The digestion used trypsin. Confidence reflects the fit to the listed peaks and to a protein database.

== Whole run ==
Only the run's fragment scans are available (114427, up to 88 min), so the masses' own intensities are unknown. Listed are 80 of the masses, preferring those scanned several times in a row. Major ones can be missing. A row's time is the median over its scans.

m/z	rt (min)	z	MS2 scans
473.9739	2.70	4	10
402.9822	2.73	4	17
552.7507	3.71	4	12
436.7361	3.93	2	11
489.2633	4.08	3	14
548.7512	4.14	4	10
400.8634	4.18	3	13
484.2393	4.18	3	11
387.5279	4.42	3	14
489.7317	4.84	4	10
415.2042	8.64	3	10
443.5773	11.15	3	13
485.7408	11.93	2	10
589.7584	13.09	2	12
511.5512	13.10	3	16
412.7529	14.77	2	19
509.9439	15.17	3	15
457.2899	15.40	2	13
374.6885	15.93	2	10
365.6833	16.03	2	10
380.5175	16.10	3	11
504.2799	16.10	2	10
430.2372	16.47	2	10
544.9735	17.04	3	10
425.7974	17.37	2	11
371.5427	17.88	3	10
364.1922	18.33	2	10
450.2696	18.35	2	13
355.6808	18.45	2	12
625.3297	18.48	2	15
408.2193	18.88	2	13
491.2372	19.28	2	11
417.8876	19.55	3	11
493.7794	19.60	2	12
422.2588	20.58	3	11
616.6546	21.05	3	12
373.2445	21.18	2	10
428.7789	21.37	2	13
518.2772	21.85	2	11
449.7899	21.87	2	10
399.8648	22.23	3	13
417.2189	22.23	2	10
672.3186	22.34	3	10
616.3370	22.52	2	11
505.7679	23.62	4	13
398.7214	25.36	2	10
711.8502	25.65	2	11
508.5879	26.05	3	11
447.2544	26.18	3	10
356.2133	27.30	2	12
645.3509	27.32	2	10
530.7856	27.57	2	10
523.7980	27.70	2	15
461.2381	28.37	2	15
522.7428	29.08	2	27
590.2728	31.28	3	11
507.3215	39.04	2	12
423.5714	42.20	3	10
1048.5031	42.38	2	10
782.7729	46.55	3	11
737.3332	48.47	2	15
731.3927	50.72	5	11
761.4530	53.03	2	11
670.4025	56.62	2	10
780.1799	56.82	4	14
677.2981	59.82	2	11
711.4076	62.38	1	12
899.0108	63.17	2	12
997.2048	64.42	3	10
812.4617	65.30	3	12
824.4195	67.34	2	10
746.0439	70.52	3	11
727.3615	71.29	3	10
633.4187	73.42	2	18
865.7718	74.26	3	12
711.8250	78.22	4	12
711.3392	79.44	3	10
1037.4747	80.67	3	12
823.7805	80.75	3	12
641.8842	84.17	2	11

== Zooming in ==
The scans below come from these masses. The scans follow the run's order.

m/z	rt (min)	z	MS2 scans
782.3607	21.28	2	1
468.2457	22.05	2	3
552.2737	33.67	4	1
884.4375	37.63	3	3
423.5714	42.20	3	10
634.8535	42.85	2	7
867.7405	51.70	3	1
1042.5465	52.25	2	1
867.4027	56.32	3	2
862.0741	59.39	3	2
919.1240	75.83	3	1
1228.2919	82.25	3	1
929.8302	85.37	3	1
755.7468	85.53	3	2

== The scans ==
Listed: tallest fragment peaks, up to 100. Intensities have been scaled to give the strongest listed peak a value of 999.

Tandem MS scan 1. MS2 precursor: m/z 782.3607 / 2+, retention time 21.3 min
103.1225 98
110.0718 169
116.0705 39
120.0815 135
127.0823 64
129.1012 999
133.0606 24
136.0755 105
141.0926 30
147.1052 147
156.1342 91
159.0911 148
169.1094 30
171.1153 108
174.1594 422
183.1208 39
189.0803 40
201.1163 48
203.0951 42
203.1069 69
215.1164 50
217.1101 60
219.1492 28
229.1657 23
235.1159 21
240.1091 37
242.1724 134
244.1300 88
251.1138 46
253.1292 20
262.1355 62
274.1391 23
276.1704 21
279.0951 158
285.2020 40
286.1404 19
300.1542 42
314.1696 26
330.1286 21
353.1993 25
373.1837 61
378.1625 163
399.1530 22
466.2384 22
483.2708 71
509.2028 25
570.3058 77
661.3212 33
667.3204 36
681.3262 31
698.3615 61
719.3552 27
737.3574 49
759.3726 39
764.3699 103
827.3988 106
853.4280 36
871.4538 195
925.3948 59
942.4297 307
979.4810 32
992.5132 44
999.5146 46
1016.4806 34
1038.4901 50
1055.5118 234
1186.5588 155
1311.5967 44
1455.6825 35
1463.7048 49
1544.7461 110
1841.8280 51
Top candidate: YDVMIDEQSPRPN
Estimated confidence: 0.99
Other possibilities: none in contention
Ion assignments:
y1 133.0606
Y immonium 136.0755
b2 279.0951
b3 378.1625
y4-NH3 466.2384
y4 483.2708
b4 509.2028
y5 570.3058
y6-NH3 681.3262
y6 698.3615
y7 827.3988
y8-NH3 925.3948
y8 942.4297
y9-NH3 1038.4901
y9 1055.5118
y10 1186.5588

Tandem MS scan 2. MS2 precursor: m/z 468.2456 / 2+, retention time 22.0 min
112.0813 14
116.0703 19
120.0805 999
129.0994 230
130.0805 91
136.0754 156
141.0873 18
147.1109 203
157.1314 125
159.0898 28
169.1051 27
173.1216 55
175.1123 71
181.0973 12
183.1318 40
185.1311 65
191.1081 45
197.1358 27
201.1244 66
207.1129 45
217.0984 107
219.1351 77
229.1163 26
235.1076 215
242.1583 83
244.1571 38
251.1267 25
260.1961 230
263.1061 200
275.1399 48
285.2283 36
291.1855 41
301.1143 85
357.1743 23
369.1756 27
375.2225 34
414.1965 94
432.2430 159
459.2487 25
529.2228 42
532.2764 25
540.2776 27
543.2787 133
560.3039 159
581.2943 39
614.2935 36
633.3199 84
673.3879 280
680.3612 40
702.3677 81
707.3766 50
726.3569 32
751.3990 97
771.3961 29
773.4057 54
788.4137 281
Top candidate: FDIQGDIK
Estimated confidence: 0.99
Other possibilities: none in contention
Ion assignments:
F immonium 120.0805
y1 147.1109
DI-CO internal 201.1244
DI internal 229.1163
a2 235.1076
y2 260.1961
b2 263.1061
QGD internal 301.1143
DIQ internal 357.1743
y3 375.2225
DIQG internal 414.1965
y4 432.2430
y5-NH3 543.2787
y5 560.3039
y6 673.3879
y7-NH3 771.3961
y7 788.4137

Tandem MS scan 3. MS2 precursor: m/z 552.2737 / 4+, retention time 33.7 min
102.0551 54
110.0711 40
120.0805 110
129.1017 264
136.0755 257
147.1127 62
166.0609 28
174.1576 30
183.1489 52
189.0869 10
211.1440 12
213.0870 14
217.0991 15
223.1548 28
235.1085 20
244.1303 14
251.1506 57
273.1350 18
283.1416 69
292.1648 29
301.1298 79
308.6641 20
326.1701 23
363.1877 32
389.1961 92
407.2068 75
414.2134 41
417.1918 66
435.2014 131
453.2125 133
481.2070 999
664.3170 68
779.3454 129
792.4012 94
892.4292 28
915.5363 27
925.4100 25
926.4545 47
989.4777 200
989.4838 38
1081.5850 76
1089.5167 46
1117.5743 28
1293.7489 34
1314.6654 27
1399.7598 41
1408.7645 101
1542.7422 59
Top candidate: YHLHIDFYKPIDTEASEK
Estimated confidence: 0.99
Other possibilities: none in contention
Ion assignments:
E immonium 102.0551
H immonium 110.0711
F immonium 120.0805
y1-H2O 129.1017
Y immonium 136.0755
y1 147.1127
a2 273.1350
b2 301.1298
PID internal 326.1701
y3 363.1877
b3 414.2134
y6 664.3170
y7 779.3454
y8 892.4292
b7 926.4545
y9 989.4777
b8 1089.5167
y10 1117.5743
b10 1314.6654
y13 1542.7422

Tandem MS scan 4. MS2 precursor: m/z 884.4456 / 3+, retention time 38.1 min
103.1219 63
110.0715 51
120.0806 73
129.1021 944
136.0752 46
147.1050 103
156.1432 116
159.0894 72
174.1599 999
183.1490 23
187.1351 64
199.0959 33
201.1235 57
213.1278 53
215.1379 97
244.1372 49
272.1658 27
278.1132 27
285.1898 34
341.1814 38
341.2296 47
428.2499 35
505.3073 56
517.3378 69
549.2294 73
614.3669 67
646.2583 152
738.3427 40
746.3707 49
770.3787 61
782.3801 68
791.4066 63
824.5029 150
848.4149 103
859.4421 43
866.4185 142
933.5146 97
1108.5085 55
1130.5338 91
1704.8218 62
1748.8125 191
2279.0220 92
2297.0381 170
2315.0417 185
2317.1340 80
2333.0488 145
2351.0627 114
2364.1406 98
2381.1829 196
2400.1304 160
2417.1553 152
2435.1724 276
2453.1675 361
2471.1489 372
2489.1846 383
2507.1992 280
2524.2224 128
Top candidate: no peptide assigned

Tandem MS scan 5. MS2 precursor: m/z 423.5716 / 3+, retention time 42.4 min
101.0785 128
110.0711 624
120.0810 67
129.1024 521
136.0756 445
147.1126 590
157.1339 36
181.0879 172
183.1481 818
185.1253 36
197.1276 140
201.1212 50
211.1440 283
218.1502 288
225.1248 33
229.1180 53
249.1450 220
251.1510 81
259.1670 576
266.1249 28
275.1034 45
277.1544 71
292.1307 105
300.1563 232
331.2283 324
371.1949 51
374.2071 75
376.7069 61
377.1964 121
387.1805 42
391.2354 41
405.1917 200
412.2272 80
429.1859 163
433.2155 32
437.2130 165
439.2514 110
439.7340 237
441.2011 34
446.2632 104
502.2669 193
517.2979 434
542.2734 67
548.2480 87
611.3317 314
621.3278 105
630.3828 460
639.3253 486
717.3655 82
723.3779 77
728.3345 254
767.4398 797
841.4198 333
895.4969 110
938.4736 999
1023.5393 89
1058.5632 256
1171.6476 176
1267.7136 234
Top candidate: PLYQHLADLAK
Estimated confidence: 0.99
Other possibilities: none in contention
Ion assignments:
H immonium 110.0711
y1-H2O 129.1024
Y immonium 136.0756
y1 147.1126
a2 183.1481
y2-NH3 201.1212
b2 211.1440
y2 218.1502
DL internal 229.1180
HL internal 251.1510
QH internal 266.1249
LY internal 277.1544
YQ internal 292.1307
LAD internal 300.1563
ADLA internal 371.1949
b3 374.2071
b6++ 376.7069
b7++ 412.2272
YQH internal 429.1859
HLAD internal 437.2130
y8-H2O++ 439.2514
y4 446.2632
b4 502.2669
y5 517.2979
LYQH internal 542.2734
a5 611.3317
y6 630.3828
b5 639.3253
y7 767.4398
y8 895.4969
b8 938.4736
y9 1058.5632
y10 1171.6476

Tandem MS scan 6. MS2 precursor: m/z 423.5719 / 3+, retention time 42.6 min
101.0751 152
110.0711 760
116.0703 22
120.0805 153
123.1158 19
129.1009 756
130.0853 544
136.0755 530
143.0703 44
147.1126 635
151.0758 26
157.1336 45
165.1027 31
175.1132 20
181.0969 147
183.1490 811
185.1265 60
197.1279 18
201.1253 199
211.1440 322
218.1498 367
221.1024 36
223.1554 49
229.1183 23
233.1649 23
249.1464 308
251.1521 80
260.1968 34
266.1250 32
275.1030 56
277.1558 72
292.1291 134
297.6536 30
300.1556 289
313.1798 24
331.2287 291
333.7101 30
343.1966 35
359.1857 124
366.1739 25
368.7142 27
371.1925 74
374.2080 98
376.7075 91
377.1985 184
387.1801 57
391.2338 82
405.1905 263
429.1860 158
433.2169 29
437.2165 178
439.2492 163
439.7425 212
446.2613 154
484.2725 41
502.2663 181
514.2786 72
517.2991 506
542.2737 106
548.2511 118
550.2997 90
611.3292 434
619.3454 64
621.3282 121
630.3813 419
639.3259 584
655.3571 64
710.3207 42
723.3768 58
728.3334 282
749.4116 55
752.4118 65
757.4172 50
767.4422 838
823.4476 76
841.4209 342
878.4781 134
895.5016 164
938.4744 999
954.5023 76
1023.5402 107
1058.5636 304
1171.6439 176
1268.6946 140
Same precursor as scan 5 and at about the same time. The peaks in common include that scan's y2, y4, y5, y6, y7, y8, y9 and y10.
Top candidate: PLYQHLADLAK
Estimated confidence: 0.99
Other possibilities: none in contention
Ion assignments:
H immonium 110.0711
y1-H2O 129.1009
y1-NH3 130.0853
Y immonium 136.0755
y1 147.1126
LA-CO internal 157.1336
a2 183.1490
LA internal 185.1265
y2-NH3 201.1253
b2 211.1440
y2 218.1498
HL-CO internal 223.1554
DL internal 229.1183
HL internal 251.1521
QH internal 266.1250
LY internal 277.1558
YQ internal 292.1291
LAD internal 300.1556
ADLA internal 371.1925
b3 374.2080
b6++ 376.7075
YQH internal 429.1860
HLAD internal 437.2165
y8-H2O++ 439.2492
y8-NH3++ 439.7425
y4 446.2613
b4 502.2663
y5 517.2991
LYQH internal 542.2737
a5 611.3292
y6 630.3813
b5 639.3259
b6 752.4118
y7 767.4422
b7 823.4476
y8-NH3 878.4781
y8 895.5016
b8 938.4744
y9 1058.5636
y10 1171.6439
p 1268.6946

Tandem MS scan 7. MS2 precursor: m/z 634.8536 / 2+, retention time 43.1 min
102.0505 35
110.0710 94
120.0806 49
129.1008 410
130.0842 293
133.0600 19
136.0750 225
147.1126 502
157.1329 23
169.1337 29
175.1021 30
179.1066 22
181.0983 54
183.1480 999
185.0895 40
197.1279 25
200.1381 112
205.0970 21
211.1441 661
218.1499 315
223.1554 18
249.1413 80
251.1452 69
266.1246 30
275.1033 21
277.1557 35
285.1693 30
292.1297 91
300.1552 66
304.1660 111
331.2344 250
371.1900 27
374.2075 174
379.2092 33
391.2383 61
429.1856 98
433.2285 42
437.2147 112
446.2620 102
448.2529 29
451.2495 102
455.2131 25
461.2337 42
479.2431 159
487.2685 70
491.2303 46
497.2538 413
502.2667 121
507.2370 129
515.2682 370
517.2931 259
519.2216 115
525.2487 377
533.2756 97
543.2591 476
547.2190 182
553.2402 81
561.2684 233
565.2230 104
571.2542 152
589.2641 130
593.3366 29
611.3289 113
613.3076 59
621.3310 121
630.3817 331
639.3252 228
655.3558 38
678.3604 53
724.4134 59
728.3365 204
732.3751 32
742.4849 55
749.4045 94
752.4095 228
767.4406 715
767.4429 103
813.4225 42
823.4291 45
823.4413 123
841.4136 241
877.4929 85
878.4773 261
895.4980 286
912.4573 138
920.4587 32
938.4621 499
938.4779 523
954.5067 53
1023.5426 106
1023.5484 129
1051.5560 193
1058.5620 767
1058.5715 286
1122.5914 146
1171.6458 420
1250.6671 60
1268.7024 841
The same neutral mass as scan 5, in a different charge state. Recurring here: that scan's y2, y4, y5, y6, y7, y8, y9 and y10.
Top candidate: PLYQHLADLAK
Estimated confidence: 0.99
Other possibilities: none in contention
Ion assignments:
H immonium 110.0710
y1-H2O 129.1008
y1-NH3 130.0842
Y immonium 136.0750
y1 147.1126
a2 183.1480
y2-H2O 200.1381
b2 211.1441
y2 218.1499
QH internal 266.1246
LY internal 277.1557
YQ internal 292.1297
LAD internal 300.1552
y3 331.2344
ADLA internal 371.1900
b3 374.2075
QHL internal 379.2092
YQH internal 429.1856
HLAD internal 437.2147
y4 446.2620
y8++ 448.2529
b4 502.2667
y5 517.2931
a5 611.3289
y6 630.3817
b5 639.3252
a6 724.4134
b6 752.4095
y7 767.4406
b7 823.4413
y8-H2O 877.4929
y8-NH3 878.4773
y8 895.4980
b8-H2O 920.4587
b8 938.4779
b9 1051.5560
y9 1058.5620
b10 1122.5914
y10 1171.6458
p 1268.7024

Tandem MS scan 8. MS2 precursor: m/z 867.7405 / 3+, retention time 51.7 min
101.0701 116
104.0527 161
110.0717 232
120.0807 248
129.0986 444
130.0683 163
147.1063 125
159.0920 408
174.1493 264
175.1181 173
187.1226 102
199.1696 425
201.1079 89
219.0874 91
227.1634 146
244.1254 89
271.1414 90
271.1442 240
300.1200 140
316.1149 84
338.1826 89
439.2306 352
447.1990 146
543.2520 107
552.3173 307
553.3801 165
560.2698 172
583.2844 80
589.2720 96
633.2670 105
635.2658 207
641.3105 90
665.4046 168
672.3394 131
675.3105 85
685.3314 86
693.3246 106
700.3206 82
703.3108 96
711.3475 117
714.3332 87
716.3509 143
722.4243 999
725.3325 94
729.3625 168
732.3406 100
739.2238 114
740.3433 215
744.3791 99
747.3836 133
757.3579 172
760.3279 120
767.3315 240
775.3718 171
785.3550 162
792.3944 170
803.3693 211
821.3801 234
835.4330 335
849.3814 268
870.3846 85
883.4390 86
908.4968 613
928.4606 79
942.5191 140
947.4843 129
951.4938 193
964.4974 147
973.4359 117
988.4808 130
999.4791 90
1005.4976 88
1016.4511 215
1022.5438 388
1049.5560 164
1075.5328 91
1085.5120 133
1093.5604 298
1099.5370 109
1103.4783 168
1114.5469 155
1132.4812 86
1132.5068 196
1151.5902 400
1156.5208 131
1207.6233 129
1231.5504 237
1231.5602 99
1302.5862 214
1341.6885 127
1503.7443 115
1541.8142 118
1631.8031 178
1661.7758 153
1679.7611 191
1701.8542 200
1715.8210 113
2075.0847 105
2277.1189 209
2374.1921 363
Top candidate: MDSVAVHEFSAGAM[+15.9949]ENWGLITYR as its M+1 isotope
Estimated confidence: 0.99
Other possibilities: none in contention
Ion assignments:
M immonium 104.0527
H immonium 110.0717
F immonium 120.0807
W immonium 159.0920
y1 175.1181
y2 338.1826
y3 439.2306
y4 552.3173
y10-NH3++ 641.3105
y5 665.4046
y11++ 685.3314
y6 722.4243
b7 740.3433
y7 908.4968
y17++ 999.4791
b9 1016.4511
y8 1022.5438
b10 1103.4783
y9 1151.5902
b11-H2O 1156.5208
b12 1231.5504
b13 1302.5862

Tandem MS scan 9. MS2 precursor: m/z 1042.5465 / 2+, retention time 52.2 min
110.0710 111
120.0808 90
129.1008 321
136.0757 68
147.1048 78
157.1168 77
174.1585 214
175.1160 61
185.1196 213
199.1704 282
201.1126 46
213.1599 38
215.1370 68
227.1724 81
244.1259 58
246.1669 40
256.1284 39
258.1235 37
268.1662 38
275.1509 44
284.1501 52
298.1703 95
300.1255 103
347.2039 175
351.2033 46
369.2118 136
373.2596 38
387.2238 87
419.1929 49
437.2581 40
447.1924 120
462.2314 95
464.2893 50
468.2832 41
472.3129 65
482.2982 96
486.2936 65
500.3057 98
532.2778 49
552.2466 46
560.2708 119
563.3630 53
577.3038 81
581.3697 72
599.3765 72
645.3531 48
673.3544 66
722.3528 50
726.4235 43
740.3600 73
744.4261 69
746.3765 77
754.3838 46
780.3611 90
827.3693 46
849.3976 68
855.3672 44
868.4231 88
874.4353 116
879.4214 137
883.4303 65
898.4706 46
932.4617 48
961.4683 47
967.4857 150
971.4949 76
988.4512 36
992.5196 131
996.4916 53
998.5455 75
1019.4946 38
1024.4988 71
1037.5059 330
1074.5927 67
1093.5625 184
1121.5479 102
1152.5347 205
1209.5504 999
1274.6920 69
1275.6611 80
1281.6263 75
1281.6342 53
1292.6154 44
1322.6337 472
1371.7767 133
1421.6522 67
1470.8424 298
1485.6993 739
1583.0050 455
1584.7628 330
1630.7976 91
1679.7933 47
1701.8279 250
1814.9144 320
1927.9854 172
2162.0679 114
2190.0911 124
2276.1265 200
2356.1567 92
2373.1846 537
Top candidate: LATTLVYLGDYQNAVDTAR
Estimated confidence: 0.90
Other possibilities: none in contention
Ion assignments:
Y immonium 136.0757
y1 175.1160
b3-H2O 268.1662
y3 347.2039
b4-H2O 369.2118
b4 387.2238
y4 462.2314
a5 472.3129
b5-H2O 482.2982
b5 500.3057
b6-H2O 581.3697
b6 599.3765
b7-H2O 744.4261
y7 746.3765
y8 874.4353
y9-H2O 1019.4946
y9 1037.5059
y10 1152.5347
y11 1209.5504
y12 1322.6337
y13 1485.6993
y14 1584.7628

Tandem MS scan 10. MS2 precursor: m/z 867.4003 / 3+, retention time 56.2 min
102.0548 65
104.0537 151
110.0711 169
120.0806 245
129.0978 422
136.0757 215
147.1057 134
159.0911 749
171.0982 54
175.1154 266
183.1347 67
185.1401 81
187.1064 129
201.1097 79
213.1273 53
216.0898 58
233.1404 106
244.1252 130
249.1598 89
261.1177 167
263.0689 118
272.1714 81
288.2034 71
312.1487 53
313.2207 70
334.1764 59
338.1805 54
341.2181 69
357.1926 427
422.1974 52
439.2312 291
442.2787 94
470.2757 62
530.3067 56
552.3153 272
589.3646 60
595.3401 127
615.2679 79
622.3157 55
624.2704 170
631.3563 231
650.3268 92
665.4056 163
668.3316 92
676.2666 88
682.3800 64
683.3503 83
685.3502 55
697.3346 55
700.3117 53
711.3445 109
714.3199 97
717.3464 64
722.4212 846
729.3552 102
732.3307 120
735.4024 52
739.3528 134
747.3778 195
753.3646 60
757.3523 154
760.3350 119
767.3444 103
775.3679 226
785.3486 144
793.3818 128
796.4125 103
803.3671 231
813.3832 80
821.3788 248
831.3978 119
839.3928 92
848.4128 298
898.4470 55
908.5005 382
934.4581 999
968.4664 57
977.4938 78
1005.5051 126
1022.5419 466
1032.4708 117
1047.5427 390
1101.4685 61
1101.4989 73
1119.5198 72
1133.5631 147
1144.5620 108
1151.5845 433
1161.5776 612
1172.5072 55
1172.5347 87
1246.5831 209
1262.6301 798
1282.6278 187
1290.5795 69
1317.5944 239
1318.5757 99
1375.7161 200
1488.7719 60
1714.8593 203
Top candidate: M[+15.9949]DSVAVHEFSAGAMENWGLITYR
Estimated confidence: 0.99
Other possibilities: none in contention
Ion assignments:
E immonium 102.0548
M immonium 104.0537
H immonium 110.0711
F immonium 120.0806
Y immonium 136.0757
W immonium 159.0911
b2 263.0689
y2 338.1805
WGL internal 357.1926
y3 439.2312
WGLI internal 470.2757
y4 552.3153
b12-H2O++ 615.2679
b12++ 624.2704
y5 665.4056
y11-H2O++ 668.3316
y12-NH3++ 697.3346
y6 722.4212
b8-CH4SO 821.3788
y7 908.5005
y8 1022.5419
b10-H2O 1101.4685
y9 1151.5845
b11-H2O 1172.5072
y10 1282.6278
a13 1290.5795
b13 1318.5757

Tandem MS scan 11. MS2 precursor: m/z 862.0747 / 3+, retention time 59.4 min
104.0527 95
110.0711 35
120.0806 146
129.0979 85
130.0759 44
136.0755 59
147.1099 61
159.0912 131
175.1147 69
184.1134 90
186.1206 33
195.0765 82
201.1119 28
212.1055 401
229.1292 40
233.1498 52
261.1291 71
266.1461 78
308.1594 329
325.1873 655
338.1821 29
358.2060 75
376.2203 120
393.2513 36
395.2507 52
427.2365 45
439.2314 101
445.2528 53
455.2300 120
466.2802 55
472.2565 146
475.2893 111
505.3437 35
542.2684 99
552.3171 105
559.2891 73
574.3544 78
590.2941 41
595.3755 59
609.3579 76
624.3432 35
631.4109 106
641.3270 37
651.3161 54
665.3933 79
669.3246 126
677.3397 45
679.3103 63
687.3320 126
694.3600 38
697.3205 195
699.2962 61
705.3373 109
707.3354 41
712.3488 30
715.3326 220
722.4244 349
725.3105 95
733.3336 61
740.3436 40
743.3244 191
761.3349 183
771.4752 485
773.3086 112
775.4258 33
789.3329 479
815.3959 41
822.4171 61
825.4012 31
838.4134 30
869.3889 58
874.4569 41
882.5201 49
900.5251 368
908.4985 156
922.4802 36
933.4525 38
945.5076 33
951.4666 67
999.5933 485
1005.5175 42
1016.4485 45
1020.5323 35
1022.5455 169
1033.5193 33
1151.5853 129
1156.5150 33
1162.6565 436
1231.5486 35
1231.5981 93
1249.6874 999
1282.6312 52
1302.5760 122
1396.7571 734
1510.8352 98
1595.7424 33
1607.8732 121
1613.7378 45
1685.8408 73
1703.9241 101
Compared with scan 10, this peptide measures about 15.98 Da lighter. Recurring here: that scan's y3, y4, y5, y6, y7, y8, y9 and y10. Shifted by that mass: scan 10's b13 to 1302.5760.
Top candidate: MDSVAVHEFSAGAMENWGLITYR
Estimated confidence: 0.90
Other possibilities: none in contention
Ion assignments:
M immonium 104.0527
H immonium 110.0711
F immonium 120.0806
Y immonium 136.0755
W immonium 159.0912
y2 338.1821
y3 439.2314
y4 552.3171
y5 665.3933
y11++ 677.3397
y12-NH3++ 697.3205
a7 712.3488
y6 722.4244
b7 740.3436
b8 869.3889
y7 908.4985
y8-NH3 1005.5175
b9 1016.4485
y8 1022.5455
y9 1151.5853
b11-H2O 1156.5150
b12 1231.5486
y10 1282.6312
b13 1302.5760

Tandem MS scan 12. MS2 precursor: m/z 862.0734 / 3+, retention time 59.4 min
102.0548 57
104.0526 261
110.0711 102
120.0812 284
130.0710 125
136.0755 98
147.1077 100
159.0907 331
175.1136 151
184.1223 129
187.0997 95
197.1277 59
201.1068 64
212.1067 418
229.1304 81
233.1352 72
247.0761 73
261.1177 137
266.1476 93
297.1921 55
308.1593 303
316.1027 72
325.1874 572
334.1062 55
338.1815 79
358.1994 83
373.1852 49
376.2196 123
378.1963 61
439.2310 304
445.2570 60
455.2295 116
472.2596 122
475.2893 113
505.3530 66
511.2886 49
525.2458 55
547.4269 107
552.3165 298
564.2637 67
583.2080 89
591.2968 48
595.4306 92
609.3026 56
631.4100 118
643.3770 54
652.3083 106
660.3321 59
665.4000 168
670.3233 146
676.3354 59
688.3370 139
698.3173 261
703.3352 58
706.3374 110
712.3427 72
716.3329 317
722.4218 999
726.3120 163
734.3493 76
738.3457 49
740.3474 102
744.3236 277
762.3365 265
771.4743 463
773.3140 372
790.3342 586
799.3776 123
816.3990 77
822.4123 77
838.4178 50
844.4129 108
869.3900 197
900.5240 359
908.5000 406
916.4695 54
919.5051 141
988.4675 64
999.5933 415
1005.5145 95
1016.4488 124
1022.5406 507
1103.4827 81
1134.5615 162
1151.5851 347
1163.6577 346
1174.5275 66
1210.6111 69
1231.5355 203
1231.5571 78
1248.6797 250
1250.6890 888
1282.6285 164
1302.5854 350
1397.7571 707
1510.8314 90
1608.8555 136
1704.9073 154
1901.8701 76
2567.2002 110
The same precursor as scan 11 and at about the same time. Recurring here: scan 11's y3, y4, y5, y6, y7, y8, y9 and y10.
Top candidate: MDSVAVHEFSAGAMENWGLITYR
Estimated confidence: 0.99
Other possibilities: none in contention
Ion assignments:
E immonium 102.0548
M immonium 104.0526
H immonium 110.0711
F immonium 120.0812
Y immonium 136.0755
W immonium 159.0907
b2 247.0761
b3 334.1062
y2 338.1815
y3 439.2310
y4 552.3165
y5 665.4000
a7 712.3427
y6 722.4218
b7 740.3474
b8 869.3900
y7 908.5000
y8-NH3 1005.5145
b9 1016.4488
y8 1022.5406
b10 1103.4827
y9-NH3 1134.5615
y9 1151.5851
b11 1174.5275
b12 1231.5355
y10 1282.6285
b13 1302.5854

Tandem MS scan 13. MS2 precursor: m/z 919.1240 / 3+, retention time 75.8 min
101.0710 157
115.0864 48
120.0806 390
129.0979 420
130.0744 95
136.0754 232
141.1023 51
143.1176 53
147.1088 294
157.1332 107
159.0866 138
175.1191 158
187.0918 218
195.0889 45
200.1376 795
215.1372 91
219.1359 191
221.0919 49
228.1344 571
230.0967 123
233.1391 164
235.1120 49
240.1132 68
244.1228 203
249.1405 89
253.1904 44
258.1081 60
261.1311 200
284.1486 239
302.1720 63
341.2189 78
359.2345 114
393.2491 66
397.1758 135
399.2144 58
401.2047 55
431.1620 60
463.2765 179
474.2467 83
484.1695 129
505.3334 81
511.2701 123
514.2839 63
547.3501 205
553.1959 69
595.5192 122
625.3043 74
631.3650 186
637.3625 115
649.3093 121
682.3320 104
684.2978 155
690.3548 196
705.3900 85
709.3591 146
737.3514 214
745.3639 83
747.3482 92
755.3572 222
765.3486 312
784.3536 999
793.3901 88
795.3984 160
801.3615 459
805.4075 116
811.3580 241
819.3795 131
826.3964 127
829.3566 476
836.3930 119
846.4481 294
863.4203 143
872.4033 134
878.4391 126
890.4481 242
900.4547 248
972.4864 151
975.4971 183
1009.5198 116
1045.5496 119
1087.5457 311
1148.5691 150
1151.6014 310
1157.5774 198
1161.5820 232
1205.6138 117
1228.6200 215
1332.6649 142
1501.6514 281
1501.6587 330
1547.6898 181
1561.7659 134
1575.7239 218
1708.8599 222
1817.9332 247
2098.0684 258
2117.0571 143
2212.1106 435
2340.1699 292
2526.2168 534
Top candidate: NLGEQN[+0.9840]GFIAFTKDELEGVSEDVIK as its M+2 isotope
Estimated confidence: 0.80
Other possibilities: none of these 0.20
Ion assignments:
Q immonium 101.0710
F immonium 120.0806
a2 200.1376
b2 228.1344
y5++ 302.1720
b4-NH3 397.1758
y6 690.3548
y8 846.4481
y16++ 890.4481
y9 975.4971
y21-H2O++ 1161.5820
y12 1332.6649
y14 1561.7659
y15 1708.8599
y20 2212.1106
y21 2340.1699
y23 2526.2168

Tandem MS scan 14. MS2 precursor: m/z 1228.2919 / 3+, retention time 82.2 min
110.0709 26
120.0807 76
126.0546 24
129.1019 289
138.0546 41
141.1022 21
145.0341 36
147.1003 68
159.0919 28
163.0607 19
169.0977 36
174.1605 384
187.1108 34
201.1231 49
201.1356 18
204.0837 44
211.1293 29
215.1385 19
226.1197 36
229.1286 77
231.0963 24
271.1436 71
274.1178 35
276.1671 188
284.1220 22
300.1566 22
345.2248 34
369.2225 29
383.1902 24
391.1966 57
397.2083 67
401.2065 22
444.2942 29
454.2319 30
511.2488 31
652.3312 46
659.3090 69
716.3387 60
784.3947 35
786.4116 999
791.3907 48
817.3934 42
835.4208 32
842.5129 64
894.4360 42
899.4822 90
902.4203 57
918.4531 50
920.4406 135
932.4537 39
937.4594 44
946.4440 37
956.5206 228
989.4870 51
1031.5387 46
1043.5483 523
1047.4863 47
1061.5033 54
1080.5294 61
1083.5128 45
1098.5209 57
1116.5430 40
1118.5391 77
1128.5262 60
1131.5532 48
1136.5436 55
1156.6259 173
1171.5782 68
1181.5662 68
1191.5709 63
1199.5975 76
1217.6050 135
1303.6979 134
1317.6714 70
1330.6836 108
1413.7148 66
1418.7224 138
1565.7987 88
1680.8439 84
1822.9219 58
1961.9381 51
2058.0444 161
Top candidate: EVATFKDEPTVLTETGPALDFDFISGLPANLDTR as its M+3 isotope
Estimated confidence: 0.99
Other possibilities: none in contention
Ion assignments:
F immonium 120.0807
PA-CO internal 141.1022
PA internal 169.0977
a2 201.1231
LT internal 215.1385
GPA internal 226.1197
TE internal 231.0963
y2 276.1671
b3 300.1566
b4-H2O 383.1902
y3 391.1966
PALD internal 397.2083
b4 401.2065
PANLD internal 511.2488
PALDFD internal 659.3090
y7 786.4116
b7 791.3907
y8 899.4822
b8-H2O 902.4203
b8 920.4406
y9 956.5206
y10 1043.5483
y21-NH3++ 1116.5430
b10 1118.5391
b21++ 1131.5532
y11 1156.6259
b11-H2O 1199.5975
b11 1217.6050
y12 1303.6979
b12 1330.6836
b13-H2O 1413.7148
y13 1418.7224
y14 1565.7987
y15 1680.8439

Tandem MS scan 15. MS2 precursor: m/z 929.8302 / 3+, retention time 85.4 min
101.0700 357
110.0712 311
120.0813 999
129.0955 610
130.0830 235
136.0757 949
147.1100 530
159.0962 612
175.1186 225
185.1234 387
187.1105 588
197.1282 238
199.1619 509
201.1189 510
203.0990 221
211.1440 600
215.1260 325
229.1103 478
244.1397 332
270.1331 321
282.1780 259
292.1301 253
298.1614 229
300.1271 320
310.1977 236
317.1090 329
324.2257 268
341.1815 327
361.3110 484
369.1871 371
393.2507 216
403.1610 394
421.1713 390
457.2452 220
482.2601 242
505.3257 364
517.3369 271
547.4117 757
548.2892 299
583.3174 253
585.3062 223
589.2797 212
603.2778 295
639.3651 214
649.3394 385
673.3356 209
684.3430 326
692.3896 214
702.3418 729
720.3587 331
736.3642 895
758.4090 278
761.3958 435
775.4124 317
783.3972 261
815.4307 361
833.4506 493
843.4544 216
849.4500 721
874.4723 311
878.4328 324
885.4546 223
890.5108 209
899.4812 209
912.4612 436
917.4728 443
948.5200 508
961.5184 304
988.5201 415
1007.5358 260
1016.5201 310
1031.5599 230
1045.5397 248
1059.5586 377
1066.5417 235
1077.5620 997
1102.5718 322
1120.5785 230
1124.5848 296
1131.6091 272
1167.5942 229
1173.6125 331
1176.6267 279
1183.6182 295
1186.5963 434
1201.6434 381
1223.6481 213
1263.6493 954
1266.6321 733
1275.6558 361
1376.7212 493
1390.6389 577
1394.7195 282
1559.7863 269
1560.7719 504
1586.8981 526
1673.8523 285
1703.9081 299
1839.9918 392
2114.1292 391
Top candidate: EYQLSVLPDGVPILSVEVLSTSGWAK
Estimated confidence: 0.99
Other possibilities: none in contention
Ion assignments:
Q immonium 101.0700
Y immonium 136.0757
y1 147.1100
b3-H2O 403.1610
b3 421.1713
y5 548.2892
b5-H2O 603.2778
y6 649.3394
b6-H2O 702.3418
b6 720.3587
y7 736.3642
b7-H2O 815.4307
b7 833.4506
y8 849.4500
y9 948.5200
b9 1045.5397
y10-H2O 1059.5586
y10 1077.5620
y11 1176.6267
b11-H2O 1183.6182
y12 1263.6493
y13 1376.7212
b13-NH3 1394.7195
y15 1586.8981
b17 1839.9918

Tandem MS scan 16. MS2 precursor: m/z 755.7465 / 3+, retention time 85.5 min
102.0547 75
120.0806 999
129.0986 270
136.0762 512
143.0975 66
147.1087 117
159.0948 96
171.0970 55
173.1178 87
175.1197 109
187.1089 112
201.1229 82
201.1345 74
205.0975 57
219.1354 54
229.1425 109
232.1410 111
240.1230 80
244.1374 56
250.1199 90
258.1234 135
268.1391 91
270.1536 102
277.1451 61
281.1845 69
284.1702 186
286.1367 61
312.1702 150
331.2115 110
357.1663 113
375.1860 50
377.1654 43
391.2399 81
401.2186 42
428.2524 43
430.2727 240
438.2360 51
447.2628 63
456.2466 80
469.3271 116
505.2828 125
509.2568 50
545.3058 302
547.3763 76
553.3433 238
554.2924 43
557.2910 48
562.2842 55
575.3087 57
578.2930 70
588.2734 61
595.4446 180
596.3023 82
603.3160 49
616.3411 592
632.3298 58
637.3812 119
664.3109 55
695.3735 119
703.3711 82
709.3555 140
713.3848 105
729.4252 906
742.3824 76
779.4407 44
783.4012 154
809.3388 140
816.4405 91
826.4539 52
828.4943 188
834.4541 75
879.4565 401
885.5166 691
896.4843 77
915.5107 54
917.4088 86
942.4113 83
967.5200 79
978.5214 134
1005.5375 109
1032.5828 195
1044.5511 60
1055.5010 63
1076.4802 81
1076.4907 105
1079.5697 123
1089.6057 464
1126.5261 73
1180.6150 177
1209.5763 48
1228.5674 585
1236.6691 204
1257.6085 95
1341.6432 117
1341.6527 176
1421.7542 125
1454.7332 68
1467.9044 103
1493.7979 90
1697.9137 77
Top candidate: VSTSVGTVLGQFGFGVLADVVGR
Estimated confidence: 0.99
Other possibilities: none in contention
Ion assignments:
F immonium 120.0806
y1 175.1197
b2 187.1089
TV internal 201.1229
FG internal 205.0975
y2 232.1410
y3 331.2115
b4 375.1860
y4 430.2727
b5-H2O 456.2466
y5 545.3058
y6 616.3411
b7 632.3298
b8-H2O 713.3848
y7 729.4252
y8 828.4943
y9 885.5166
y18++ 896.4843
y10 1032.5828
y11 1089.6057
y12 1236.6691
y14 1421.7542

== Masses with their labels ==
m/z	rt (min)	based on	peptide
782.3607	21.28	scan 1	YDVMIDEQSPRPN
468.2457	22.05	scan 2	FDIQGDIK
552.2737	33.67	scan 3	YHLHIDFYKPIDTEASEK
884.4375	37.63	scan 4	unlabelled
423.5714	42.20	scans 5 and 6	PLYQHLADLAK
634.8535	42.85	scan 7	PLYQHLADLAK
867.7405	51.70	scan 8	MDSVAVHEFSAGAM[+15.9949]ENWGLITYR as its M+1 isotope
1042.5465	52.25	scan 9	LATTLVYLGDYQNAVDTAR
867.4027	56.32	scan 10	M[+15.9949]DSVAVHEFSAGAMENWGLITYR
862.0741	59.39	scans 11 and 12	MDSVAVHEFSAGAMENWGLITYR
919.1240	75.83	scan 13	NLGEQN[+0.9840]GFIAFTKDELEGVSEDVIK as its M+2 isotope (uncertain)
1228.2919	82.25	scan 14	EVATFKDEPTVLTETGPALDFDFISGLPANLDTR as its M+3 isotope
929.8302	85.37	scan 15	EYQLSVLPDGVPILSVEVLSTSGWAK
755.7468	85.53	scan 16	VSTSVGTVLGQFGFGVLADVVGR